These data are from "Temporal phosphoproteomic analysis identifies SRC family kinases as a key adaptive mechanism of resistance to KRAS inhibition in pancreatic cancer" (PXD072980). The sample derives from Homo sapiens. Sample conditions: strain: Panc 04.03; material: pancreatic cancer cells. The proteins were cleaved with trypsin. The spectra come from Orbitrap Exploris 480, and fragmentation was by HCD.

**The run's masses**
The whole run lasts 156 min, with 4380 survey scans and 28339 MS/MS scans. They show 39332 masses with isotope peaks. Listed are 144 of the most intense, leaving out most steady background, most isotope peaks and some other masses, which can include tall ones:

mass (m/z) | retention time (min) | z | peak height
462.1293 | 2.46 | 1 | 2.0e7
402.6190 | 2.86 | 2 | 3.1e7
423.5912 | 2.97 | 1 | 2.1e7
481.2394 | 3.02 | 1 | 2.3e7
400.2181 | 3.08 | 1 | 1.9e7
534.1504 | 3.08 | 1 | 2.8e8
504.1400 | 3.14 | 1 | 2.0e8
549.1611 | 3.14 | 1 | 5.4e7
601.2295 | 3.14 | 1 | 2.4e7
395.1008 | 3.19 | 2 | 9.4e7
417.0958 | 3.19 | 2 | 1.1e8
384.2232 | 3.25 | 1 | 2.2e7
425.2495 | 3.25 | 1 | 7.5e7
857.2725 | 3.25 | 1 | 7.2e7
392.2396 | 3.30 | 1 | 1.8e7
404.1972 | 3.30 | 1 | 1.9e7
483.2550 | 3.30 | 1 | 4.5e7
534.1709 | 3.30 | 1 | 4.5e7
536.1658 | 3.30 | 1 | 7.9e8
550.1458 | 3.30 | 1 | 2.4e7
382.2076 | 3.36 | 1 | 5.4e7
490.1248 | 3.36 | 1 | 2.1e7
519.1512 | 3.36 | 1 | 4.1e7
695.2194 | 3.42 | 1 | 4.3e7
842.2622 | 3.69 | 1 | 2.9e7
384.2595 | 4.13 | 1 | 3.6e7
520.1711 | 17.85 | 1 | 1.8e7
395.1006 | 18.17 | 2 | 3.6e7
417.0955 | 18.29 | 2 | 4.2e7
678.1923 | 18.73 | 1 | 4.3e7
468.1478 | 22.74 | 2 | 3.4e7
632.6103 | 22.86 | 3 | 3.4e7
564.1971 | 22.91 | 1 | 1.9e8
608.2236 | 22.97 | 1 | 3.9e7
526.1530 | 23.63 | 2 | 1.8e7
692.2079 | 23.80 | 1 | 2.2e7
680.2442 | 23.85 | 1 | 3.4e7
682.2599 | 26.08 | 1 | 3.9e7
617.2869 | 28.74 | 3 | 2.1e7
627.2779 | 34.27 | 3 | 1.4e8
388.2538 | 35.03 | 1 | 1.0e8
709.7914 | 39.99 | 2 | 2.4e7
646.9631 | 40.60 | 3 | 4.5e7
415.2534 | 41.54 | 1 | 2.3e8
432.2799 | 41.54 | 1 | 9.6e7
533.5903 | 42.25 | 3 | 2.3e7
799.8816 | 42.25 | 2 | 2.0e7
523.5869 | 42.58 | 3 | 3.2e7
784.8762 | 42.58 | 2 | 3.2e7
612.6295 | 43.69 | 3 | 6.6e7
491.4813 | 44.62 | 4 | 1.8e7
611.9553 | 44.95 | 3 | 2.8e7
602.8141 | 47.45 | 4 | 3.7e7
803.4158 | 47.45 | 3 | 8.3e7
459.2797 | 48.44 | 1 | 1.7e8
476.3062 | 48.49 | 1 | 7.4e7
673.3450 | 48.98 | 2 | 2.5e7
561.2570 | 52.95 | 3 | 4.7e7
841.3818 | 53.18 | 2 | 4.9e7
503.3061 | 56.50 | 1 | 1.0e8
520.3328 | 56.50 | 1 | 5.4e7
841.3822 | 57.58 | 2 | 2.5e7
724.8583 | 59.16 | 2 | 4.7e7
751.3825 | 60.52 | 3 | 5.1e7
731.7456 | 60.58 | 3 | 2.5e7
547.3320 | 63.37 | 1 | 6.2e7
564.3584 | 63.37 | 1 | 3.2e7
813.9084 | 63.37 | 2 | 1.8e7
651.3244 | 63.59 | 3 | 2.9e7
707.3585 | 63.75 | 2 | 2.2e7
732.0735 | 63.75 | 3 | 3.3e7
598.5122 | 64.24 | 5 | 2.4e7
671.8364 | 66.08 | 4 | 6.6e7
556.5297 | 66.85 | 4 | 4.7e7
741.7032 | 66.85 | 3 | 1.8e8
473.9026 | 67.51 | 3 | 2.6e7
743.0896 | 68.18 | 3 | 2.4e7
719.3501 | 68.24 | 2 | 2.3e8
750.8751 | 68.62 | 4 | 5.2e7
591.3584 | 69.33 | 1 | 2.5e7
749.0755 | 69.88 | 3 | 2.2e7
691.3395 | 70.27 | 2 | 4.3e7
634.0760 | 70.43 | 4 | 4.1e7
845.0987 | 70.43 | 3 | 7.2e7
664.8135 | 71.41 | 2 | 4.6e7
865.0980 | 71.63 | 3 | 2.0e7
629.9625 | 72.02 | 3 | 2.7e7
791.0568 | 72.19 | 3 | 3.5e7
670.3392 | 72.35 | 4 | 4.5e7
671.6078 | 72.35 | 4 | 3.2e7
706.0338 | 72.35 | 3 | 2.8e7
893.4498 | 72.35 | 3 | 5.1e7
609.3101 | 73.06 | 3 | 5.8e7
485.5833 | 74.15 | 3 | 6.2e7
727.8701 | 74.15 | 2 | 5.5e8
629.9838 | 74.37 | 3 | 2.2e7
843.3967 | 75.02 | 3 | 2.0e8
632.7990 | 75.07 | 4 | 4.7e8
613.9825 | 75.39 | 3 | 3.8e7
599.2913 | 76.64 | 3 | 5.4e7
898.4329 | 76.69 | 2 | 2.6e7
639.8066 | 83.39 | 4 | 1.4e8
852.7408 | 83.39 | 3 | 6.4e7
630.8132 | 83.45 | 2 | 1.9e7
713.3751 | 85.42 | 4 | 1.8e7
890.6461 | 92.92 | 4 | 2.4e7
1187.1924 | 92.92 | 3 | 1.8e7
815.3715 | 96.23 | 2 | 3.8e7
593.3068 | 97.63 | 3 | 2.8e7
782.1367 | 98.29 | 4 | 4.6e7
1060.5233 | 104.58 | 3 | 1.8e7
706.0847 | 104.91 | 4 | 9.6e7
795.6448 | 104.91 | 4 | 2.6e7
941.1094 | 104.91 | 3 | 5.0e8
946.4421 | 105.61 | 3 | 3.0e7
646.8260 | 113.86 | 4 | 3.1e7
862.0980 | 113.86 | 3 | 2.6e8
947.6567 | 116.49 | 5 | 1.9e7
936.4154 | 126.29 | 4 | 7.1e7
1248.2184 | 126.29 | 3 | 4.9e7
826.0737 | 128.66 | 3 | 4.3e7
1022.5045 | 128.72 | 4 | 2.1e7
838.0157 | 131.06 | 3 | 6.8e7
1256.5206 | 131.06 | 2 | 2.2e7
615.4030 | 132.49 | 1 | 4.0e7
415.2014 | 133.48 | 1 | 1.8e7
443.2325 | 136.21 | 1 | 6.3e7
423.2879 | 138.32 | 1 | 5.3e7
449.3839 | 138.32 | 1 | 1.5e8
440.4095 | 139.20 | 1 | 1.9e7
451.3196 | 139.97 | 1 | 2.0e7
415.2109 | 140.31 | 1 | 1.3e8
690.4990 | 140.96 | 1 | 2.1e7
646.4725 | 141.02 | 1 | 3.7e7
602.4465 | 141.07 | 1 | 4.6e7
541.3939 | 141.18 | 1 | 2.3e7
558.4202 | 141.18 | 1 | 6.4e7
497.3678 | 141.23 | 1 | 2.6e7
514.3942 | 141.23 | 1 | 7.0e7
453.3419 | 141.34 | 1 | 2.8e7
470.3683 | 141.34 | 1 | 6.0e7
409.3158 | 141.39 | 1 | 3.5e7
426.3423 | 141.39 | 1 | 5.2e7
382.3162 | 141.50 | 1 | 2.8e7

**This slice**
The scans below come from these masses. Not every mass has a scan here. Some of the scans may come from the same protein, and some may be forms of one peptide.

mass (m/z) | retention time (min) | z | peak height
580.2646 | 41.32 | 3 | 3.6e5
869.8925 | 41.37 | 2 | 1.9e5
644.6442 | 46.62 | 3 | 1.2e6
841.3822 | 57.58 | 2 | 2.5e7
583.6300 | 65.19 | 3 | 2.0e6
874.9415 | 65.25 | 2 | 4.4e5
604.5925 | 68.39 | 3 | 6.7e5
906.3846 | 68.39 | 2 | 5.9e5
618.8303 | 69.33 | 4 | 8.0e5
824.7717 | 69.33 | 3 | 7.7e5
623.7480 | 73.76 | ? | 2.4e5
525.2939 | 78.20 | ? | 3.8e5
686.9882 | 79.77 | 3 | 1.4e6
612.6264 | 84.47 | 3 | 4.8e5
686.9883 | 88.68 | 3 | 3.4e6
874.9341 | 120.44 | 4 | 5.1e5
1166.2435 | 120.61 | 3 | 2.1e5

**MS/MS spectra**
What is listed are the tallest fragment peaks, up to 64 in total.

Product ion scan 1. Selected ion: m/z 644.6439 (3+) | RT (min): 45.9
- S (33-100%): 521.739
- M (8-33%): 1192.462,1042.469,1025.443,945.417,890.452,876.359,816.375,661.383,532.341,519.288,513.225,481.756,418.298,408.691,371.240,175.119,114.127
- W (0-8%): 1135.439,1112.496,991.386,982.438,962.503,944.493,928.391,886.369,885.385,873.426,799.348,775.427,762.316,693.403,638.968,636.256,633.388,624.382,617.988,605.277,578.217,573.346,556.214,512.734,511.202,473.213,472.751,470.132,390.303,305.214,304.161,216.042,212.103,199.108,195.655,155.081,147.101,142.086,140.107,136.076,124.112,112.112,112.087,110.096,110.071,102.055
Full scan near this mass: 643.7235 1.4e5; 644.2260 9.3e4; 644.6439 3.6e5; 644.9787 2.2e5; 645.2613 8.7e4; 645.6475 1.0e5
Peptide: [TMTpro]-INENDPEY[Phospho]IRER
Est. probability: 99%
Protein: Gamma-adducin (ADD3, Q9UEY8)
Assigned peaks:
m/z 102.055: Imm-E
m/z 112.087: Imm-R-NH3
m/z 136.076: Imm-Y
m/z 175.119: y(1)
m/z 216.042: Imm-Y(ph)
m/z 304.161: y(2)
m/z 305.214: whole tag
m/z 390.303: a(1)
m/z 408.691: y(5)²⁺
m/z 418.298: b(1)
m/z 470.132: internal-PEY[Phospho]
m/z 473.213: y(6)²⁺
m/z 512.734: y(7)-H2O²⁺
m/z 513.225: y(7)-NH3²⁺
m/z 521.739: y(7)²⁺
m/z 532.341: b(2)
m/z 573.346: y(4)
m/z 633.388: a(3)
m/z 638.968: prec-NH3³⁺
m/z 661.383: b(3)
m/z 775.427: b(4)
m/z 799.348: y(5)-NH3
m/z 816.375: y(5)
m/z 873.426: b(5)-NH3
m/z 890.452: b(5)
m/z 928.391: y(6)-NH3
m/z 945.417: y(6)
m/z 1025.443: y(7)-NH3
m/z 1042.469: y(7)

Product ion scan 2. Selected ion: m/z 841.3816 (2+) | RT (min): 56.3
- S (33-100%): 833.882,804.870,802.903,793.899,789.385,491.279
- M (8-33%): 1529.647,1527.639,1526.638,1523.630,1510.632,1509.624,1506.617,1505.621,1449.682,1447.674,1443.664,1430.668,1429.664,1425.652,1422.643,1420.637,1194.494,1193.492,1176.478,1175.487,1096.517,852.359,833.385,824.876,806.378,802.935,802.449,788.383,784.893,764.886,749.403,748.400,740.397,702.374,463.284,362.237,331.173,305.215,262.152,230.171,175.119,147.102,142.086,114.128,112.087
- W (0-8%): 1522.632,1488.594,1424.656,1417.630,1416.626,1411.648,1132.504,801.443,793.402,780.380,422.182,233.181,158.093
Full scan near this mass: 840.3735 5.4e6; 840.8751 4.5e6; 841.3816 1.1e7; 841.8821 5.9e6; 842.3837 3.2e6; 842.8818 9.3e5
Peptide: [TMTpro]-GVVEY[Phospho]EAQC[Carbamidomethyl]SR
Est. probability: 60%
Protein: DNA-directed RNA polymerase III subunit RPC3 (POLR3C, Q9BUI4), if the peptide is right
Assigned peaks:
m/z 112.087: Imm-R-NH3
m/z 158.093: y(1)-NH3
m/z 175.119: y(1)
m/z 262.152: y(2)
m/z 305.215: whole tag
m/z 362.237: b(1)
m/z 422.182: y(3)

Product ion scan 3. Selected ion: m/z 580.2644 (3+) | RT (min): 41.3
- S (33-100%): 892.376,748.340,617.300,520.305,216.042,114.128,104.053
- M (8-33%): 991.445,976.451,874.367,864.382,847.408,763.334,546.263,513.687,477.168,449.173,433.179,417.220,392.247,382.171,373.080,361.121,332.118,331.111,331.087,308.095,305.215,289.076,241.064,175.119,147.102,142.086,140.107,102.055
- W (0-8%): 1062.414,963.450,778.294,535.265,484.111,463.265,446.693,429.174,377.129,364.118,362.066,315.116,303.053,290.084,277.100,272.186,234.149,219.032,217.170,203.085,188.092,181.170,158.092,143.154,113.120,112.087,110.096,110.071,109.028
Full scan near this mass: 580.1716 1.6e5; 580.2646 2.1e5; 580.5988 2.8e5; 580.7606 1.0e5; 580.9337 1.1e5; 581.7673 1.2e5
Peptide: [TMTpro]-SQY[Phospho]EVMAEQNR
Est. probability: 99%
Protein: Keratin, type I cytoskeletal 19 (KRT19, P08727) (or a close relative)
Assigned peaks:
m/z 102.055: Imm-E
m/z 104.053: Imm-M
m/z 112.087: Imm-R-NH3
m/z 158.092: y(1)-NH3
m/z 175.119: y(1)
m/z 203.085: internal-MA
m/z 216.042: Imm-Y(ph)
m/z 305.215: whole tag
m/z 373.080: internal-Y[Phospho]E
m/z 392.247: b(1)
m/z 417.220: y(3)
m/z 520.305: b(2)
m/z 546.263: y(4)
m/z 617.300: y(5)
m/z 748.340: y(6)
m/z 763.334: b(3)
m/z 847.408: y(7)
m/z 864.382: a(4)
m/z 874.367: b(4)-H2O
m/z 892.376: b(4)
m/z 963.450: a(5)
m/z 976.451: y(8)
m/z 991.445: b(5)

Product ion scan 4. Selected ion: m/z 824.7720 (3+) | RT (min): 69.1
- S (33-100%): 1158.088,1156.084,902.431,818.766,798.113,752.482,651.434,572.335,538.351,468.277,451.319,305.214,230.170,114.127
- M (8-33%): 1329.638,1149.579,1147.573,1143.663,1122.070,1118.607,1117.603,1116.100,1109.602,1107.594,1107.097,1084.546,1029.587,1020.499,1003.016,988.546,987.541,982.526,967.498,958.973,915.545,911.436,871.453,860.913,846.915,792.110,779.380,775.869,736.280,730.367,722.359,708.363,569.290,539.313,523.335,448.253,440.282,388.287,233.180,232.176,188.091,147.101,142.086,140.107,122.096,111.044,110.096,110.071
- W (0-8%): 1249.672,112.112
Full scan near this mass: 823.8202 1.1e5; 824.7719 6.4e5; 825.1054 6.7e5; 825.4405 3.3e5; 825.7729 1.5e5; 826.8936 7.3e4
Peptide: [TMTpro]-YAGK[TMTpro]DGY[Phospho]NYTLSK[TMTpro]
Est. probability: 99%
Protein: Protein S100-A11 (S100A11, P31949)
Assigned peaks:
m/z 305.214: whole tag
m/z 440.282: a(1)
m/z 451.319: y(1)
m/z 468.277: b(1)
m/z 538.351: y(2)
m/z 539.313: b(2)
m/z 572.335: b(5)²⁺
m/z 651.434: y(3)
m/z 722.359: b(7)²⁺
m/z 752.482: y(4)
m/z 779.380: b(8)²⁺
m/z 792.110: prec-H3PO4³⁺
m/z 818.766: prec-H2O³⁺
m/z 860.913: b(9)²⁺
m/z 902.431: b(10)-H2O²⁺
m/z 911.436: b(10)²⁺
m/z 915.545: y(5)
m/z 958.973: b(11)-H2O²⁺
m/z 967.498: y(11)²⁺
m/z 1003.016: y(12)²⁺
m/z 1029.587: y(6)
m/z 1143.663: b(5)
m/z 1329.638: y(8)

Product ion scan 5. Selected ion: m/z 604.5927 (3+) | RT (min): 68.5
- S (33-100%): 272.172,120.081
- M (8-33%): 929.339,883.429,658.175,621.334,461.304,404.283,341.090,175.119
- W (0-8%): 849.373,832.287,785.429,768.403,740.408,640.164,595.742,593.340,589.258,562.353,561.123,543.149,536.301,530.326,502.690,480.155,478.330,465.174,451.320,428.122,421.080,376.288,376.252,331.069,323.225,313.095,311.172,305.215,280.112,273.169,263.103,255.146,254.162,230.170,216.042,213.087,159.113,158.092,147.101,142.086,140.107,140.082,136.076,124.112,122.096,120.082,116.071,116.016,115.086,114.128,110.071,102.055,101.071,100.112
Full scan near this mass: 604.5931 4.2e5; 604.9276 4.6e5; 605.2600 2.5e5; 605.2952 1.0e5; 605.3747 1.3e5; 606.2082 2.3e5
Peptide: [TMTpro]-VGC[Carbamidomethyl]FDPY[Phospho]SDDPR
Est. probability: 99%
Protein: Lethal(2) giant larvae protein homolog 1 (LLGL1, Q15334)
Assigned peaks:
m/z 120.081: Imm-F
m/z 136.076: Imm-Y
m/z 158.092: y(1)-NH3
m/z 175.119: y(1)
m/z 213.087: internal-DP
m/z 216.042: Imm-Y(ph)
m/z 254.162: y(2)-H2O
m/z 255.146: y(2)-NH3
m/z 263.103: internal-FD
m/z 272.172: y(2)
m/z 305.215: whole tag
m/z 313.095: internal-PY[Phospho]-CO
m/z 331.069: internal-Y[Phospho]S
m/z 341.090: internal-PY[Phospho]
m/z 376.288: a(1)
m/z 404.283: b(1)
m/z 428.122: internal-PY[Phospho]S
m/z 461.304: b(2)
m/z 465.174: y(7)²⁺
m/z 480.155: internal-GC[Carbamidomethyl]FD
m/z 543.149: internal-DPY[Phospho]S
m/z 561.123: internal-Y[Phospho]SDD
m/z 589.258: y(5)
m/z 593.340: a(3)
m/z 621.334: b(3)
m/z 658.175: internal-PY[Phospho]SDD
m/z 740.408: a(4)
m/z 768.403: b(4)
m/z 832.287: y(6)
m/z 883.429: b(5)
m/z 929.339: y(7)

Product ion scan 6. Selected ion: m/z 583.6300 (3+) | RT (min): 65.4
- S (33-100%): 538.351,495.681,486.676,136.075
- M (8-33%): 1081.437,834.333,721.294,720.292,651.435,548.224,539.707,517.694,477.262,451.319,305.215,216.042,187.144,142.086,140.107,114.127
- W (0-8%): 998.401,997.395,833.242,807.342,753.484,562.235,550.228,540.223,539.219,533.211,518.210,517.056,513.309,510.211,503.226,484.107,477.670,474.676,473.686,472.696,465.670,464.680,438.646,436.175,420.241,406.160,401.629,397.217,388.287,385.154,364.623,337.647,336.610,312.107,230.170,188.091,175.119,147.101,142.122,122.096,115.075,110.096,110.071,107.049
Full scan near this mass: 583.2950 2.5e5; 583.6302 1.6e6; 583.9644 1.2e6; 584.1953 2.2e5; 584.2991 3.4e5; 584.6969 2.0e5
Against scan 4, the neutral mass is about 723.43 Da lighter. The peaks in common include that scan's y(1), y(2) and y(3). Shifted by that mass: scan 4's b(5) to 420.241 (b(1) here).
Peptide: [TMTpro]-DGY[Phospho]NYTLSK[TMTpro]
Est. probability: 99%
Protein: Protein S100-A11 (S100A11, P31949)
Assigned peaks:
m/z 136.075: Imm-Y
m/z 216.042: Imm-Y(ph)
m/z 305.215: whole tag
m/z 420.241: b(1)
m/z 451.319: y(1)
m/z 477.262: b(2)
m/z 538.351: y(2)
m/z 651.435: y(3)
m/z 720.292: b(3)
m/z 834.333: b(4)
m/z 997.395: b(5)

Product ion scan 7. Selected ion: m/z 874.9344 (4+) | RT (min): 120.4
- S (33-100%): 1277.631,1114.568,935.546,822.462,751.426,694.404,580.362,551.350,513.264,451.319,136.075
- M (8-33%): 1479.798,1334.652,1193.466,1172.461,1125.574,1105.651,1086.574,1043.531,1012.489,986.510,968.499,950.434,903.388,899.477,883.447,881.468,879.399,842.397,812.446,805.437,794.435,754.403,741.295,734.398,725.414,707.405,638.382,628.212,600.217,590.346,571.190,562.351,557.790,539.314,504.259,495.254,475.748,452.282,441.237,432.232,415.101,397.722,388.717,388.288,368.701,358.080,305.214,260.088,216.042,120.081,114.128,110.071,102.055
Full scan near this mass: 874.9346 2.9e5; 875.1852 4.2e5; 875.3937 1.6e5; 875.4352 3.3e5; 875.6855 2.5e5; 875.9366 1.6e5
Peptide: [TMTpro]-FVSSSSSGAYGGGY[Phospho]GGVLTASDGLLAGNEK[TMTpro]
Est. probability: 75%
Other candidates: [TMTpro]-FVSSSSSGAYGGGYGGVLT[Phospho]ASDGLLAGNEK[TMTpro] (prob. 10%); [TMTpro]-FVSSSSSGAYGGGYGGVLTAS[Phospho]DGLLAGNEK[TMTpro] (prob. 10%)
These differ only in where the modification sits.
Protein: Keratin, type I cytoskeletal 19 (KRT19, P08727) (or a close relative)
Assigned peaks (best match):
m/z 102.055: Imm-E
m/z 120.081: Imm-F
m/z 136.075: Imm-Y
m/z 216.042: Imm-Y(ph)
m/z 260.088: internal-SDG
m/z 305.214: whole tag
m/z 358.080: internal-GGY[Phospho]
m/z 415.101: internal-GGGY[Phospho]
m/z 451.319: y(1)
m/z 452.282: b(1)
m/z 551.350: b(2)
m/z 562.351: y(2)-H2O
m/z 580.362: y(2)
m/z 638.382: b(3)
m/z 694.404: y(3)
m/z 707.405: b(4)-H2O
m/z 725.414: b(4)
m/z 734.398: y(4)-NH3
m/z 751.426: y(4)
m/z 794.435: b(5)-H2O
m/z 805.437: y(5)-NH3
m/z 812.446: b(5)
m/z 822.462: y(5)
m/z 881.468: b(6)-H2O
m/z 899.477: b(6)
m/z 935.546: y(6)
m/z 968.499: b(7)-H2O
m/z 986.510: b(7)
m/z 1043.531: b(8)
m/z 1086.574: a(9)
m/z 1105.651: y(8)
m/z 1114.568: b(9)
m/z 1277.631: b(10)
m/z 1334.652: b(11)
m/z 1479.798: y(12)

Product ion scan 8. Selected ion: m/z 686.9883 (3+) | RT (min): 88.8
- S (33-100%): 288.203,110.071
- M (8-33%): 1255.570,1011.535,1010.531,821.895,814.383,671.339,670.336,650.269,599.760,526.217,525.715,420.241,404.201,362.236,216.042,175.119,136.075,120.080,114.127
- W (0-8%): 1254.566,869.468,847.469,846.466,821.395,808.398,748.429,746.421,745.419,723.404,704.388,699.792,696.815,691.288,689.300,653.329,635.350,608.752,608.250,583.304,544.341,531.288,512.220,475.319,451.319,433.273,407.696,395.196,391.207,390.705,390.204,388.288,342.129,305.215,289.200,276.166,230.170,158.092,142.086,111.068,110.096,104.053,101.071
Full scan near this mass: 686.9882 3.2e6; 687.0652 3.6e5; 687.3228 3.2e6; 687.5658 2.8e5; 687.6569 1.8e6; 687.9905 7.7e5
Peptide: [TMTpro]-DYSHY[Phospho]YTTIQDLR
Est. probability: 95%
Protein: Keratin, type I cytoskeletal 19 (KRT19, P08727) (or a close relative)
Assigned peaks:
m/z 101.071: Imm-Q
m/z 110.071: Imm-H
m/z 136.075: Imm-Y
m/z 158.092: y(1)-NH3
m/z 175.119: y(1)
m/z 216.042: Imm-Y(ph)
m/z 288.203: y(2)
m/z 305.215: whole tag
m/z 395.196: b(4)-H2O²⁺
m/z 404.201: b(4)²⁺
m/z 420.241: b(1)
m/z 525.715: b(5)²⁺
m/z 531.288: y(4)
m/z 583.304: b(2)
m/z 670.336: b(3)
m/z 745.419: y(6)
m/z 846.466: y(7)

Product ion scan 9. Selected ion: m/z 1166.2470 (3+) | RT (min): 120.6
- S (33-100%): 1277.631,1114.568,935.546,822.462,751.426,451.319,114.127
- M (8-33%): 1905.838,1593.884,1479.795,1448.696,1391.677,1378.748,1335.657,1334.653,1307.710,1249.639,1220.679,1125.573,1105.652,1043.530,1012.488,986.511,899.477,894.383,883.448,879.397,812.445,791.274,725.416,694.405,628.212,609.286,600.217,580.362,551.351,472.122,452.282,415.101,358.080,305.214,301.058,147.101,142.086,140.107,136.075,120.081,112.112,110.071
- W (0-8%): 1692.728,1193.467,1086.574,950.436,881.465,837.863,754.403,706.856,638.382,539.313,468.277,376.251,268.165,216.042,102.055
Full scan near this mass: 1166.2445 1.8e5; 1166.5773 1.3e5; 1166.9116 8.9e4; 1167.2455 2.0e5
Peptide: [TMTpro]-FVSSSSSGAYGGGY[Phospho]GGVLTASDGLLAGNEK[TMTpro]
Est. probability: 98%
Protein: Keratin, type I cytoskeletal 19 (KRT19, P08727) (or a close relative)
Assigned peaks:
m/z 102.055: Imm-E
m/z 120.081: Imm-F
m/z 136.075: Imm-Y
m/z 216.042: Imm-Y(ph)
m/z 301.058: internal-GY[Phospho]
m/z 305.214: whole tag
m/z 358.080: internal-GGY[Phospho]
m/z 415.101: internal-GGGY[Phospho]
m/z 451.319: y(1)
m/z 452.282: b(1)
m/z 468.277: y(6)²⁺
m/z 551.351: b(2)
m/z 580.362: y(2)
m/z 638.382: b(3)
m/z 694.405: y(3)
m/z 725.416: b(4)
m/z 751.426: y(4)
m/z 812.445: b(5)
m/z 822.462: y(5)
m/z 881.465: b(6)-H2O
m/z 899.477: b(6)
m/z 935.546: y(6)
m/z 986.511: b(7)
m/z 1043.530: b(8)
m/z 1086.574: a(9)
m/z 1105.652: y(8)
m/z 1114.568: b(9)
m/z 1220.679: y(9)
m/z 1249.639: a(10)
m/z 1277.631: b(10)
m/z 1307.710: y(10)
m/z 1334.653: b(11)
m/z 1335.657: b(11)+i
m/z 1378.748: y(11)
m/z 1391.677: b(12)
m/z 1448.696: b(13)
m/z 1479.795: y(12)

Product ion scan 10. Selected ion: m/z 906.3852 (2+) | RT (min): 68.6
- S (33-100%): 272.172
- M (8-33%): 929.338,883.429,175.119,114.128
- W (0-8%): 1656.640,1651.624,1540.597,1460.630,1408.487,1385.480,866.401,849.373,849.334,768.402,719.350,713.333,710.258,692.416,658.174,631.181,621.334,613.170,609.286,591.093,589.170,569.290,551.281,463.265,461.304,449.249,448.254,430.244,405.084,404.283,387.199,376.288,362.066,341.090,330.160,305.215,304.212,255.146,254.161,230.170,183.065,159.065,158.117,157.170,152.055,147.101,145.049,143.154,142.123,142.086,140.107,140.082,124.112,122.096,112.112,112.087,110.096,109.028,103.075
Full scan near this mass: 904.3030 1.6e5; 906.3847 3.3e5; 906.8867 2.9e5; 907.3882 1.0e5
The same neutral mass as scan 5, at another charge and at about the same time. Shared peaks include scan 5's b(1), b(2), b(3), b(4), b(5), y(1), y(2) and y(7).
Peptide: [TMTpro]-VGC[Carbamidomethyl]FDPY[Phospho]SDDPR
Est. probability: 98%
Protein: Lethal(2) giant larvae protein homolog 1 (LLGL1, Q15334)
Assigned peaks:
m/z 112.087: Imm-R-NH3
m/z 175.119: y(1)
m/z 254.161: y(2)-H2O
m/z 255.146: y(2)-NH3
m/z 272.172: y(2)
m/z 305.215: whole tag
m/z 341.090: internal-PY[Phospho]
m/z 376.288: a(1)
m/z 387.199: y(3)
m/z 404.283: b(1)
m/z 461.304: b(2)
m/z 621.334: b(3)
m/z 658.174: internal-PY[Phospho]SDD
m/z 768.402: b(4)
m/z 883.429: b(5)
m/z 929.338: y(7)
m/z 1408.487: y(11)
m/z 1540.597: b(10)

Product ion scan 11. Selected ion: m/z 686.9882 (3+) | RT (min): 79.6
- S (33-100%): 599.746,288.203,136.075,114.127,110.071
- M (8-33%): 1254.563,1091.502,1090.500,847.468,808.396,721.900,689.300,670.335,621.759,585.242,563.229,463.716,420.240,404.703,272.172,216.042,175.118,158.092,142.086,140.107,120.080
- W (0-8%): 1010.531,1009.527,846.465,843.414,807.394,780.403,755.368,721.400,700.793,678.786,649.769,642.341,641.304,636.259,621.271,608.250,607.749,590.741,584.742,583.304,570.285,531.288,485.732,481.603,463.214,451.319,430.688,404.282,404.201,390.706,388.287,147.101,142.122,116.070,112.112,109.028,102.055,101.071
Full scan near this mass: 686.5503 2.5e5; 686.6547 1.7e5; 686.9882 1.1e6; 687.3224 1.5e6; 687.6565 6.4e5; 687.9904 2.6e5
Same precursor as scan 8, but 9 min earlier. Recurring here: scan 8's b(1), b(2), b(3), b(4)²⁺, y(1), y(2), y(4) and y(7).
Peptide: [TMTpro]-DYSHY[Phospho]YTTIQDLR
Est. probability: 50%
Other candidates: [TMTpro]-DYSHYY[Phospho]TTIQDLR (prob. 45%)
These differ only in where the modification sits.
Protein: Keratin, type I cytoskeletal 19 (KRT19, P08727) (or a close relative)
Assigned peaks (best match):
m/z 101.071: Imm-Q
m/z 110.071: Imm-H
m/z 136.075: Imm-Y
m/z 158.092: y(1)-NH3
m/z 175.118: y(1)
m/z 216.042: Imm-Y(ph)
m/z 288.203: y(2)
m/z 404.201: b(4)²⁺
m/z 420.240: b(1)
m/z 531.288: y(4)
m/z 583.304: b(2)
m/z 642.341: a(3)
m/z 670.335: b(3)
m/z 807.394: b(4)
m/z 846.465: y(7)
m/z 1009.527: y(8)
m/z 1010.531: y(8)+i

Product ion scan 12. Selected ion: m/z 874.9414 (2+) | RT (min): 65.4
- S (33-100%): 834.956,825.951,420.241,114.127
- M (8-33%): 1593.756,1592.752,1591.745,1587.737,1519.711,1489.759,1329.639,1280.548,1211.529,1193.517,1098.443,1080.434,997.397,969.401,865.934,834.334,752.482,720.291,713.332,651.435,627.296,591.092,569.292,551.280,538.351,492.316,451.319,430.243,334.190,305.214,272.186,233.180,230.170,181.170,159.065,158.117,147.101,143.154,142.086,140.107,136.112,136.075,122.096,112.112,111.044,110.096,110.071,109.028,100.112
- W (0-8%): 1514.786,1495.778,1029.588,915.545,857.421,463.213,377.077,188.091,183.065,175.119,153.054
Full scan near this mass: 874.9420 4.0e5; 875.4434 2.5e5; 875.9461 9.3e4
Same neutral mass as scan 6, in a different charge state and at about the same time. Recurring here: scan 6's b(1), b(3), b(4), b(5), y(1), y(2) and y(3).
Peptide: [TMTpro]-DGY[Phospho]NYTLSK[TMTpro]
Est. probability: 99%
Protein: Protein S100-A11 (S100A11, P31949)
Assigned peaks:
m/z 136.075: Imm-Y
m/z 305.214: whole tag
m/z 420.241: b(1)
m/z 451.319: y(1)
m/z 538.351: y(2)
m/z 651.435: y(3)
m/z 720.291: b(3)
m/z 752.482: y(4)
m/z 825.951: prec-H3PO4²⁺
m/z 834.334: b(4)
m/z 865.934: prec-H2O²⁺
m/z 915.545: y(5)
m/z 969.401: a(5)
m/z 997.397: b(5)
m/z 1029.588: y(6)
m/z 1080.434: b(6)-H2O
m/z 1098.443: b(6)
m/z 1193.517: b(7)-H2O
m/z 1211.529: b(7)
m/z 1280.548: b(8)-H2O
m/z 1329.639: y(8)

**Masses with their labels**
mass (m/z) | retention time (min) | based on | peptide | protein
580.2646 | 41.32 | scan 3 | [TMTpro]-SQY[Phospho]EVMAEQNR | KRT19 (or a close relative)
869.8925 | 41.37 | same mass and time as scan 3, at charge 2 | [TMTpro]-SQY[Phospho]EVMAEQNR | KRT19 (or a close relative)
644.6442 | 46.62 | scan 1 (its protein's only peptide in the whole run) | [TMTpro]-INENDPEY[Phospho]IRER | ADD3 (rests on one peptide)
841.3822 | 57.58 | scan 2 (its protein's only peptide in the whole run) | [TMTpro]-GVVEY[Phospho]EAQC[Carbamidomethyl]SR (uncertain) | POLR3C, if the peptide is right (rests on one peptide)
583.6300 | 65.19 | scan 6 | [TMTpro]-DGY[Phospho]NYTLSK[TMTpro] | S100A11
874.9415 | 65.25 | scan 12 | [TMTpro]-DGY[Phospho]NYTLSK[TMTpro] | S100A11
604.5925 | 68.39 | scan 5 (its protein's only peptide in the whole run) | [TMTpro]-VGC[Carbamidomethyl]FDPY[Phospho]SDDPR | LLGL1 (rests on one peptide)
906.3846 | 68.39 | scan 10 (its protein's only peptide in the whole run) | [TMTpro]-VGC[Carbamidomethyl]FDPY[Phospho]SDDPR | LLGL1 (rests on one peptide)
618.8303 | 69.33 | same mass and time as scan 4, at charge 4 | [TMTpro]-YAGK[TMTpro]DGY[Phospho]NYTLSK[TMTpro] | S100A11
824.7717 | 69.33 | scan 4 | [TMTpro]-YAGK[TMTpro]DGY[Phospho]NYTLSK[TMTpro] | S100A11
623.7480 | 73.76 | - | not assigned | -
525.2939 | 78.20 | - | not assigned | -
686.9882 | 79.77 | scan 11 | [TMTpro]-DYSHY[Phospho]YTTIQDLR (site uncertain) | KRT19 (or a close relative)
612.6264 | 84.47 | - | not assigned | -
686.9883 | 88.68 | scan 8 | [TMTpro]-DYSHY[Phospho]YTTIQDLR | KRT19 (or a close relative)
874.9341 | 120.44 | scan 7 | [TMTpro]-FVSSSSSGAYGGGY[Phospho]GGVLTASDGLLAGNEK[TMTpro] (site uncertain) | KRT19 (or a close relative)
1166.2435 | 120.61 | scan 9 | [TMTpro]-FVSSSSSGAYGGGY[Phospho]GGVLTASDGLLAGNEK[TMTpro] | KRT19 (or a close relative)

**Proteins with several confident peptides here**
- Scans 3, 7, 8, 9 and 11: 3 peptides of Keratin, type I cytoskeletal 19 (KRT19, P08727). These scans cover residues 52-81, 126-138 and 254-264 of its 400 residues.
- Scans 4, 6 and 12: 2 peptides of Protein S100-A11 (S100A11, P31949). These scans cover residues 24-36 of its 105 residues.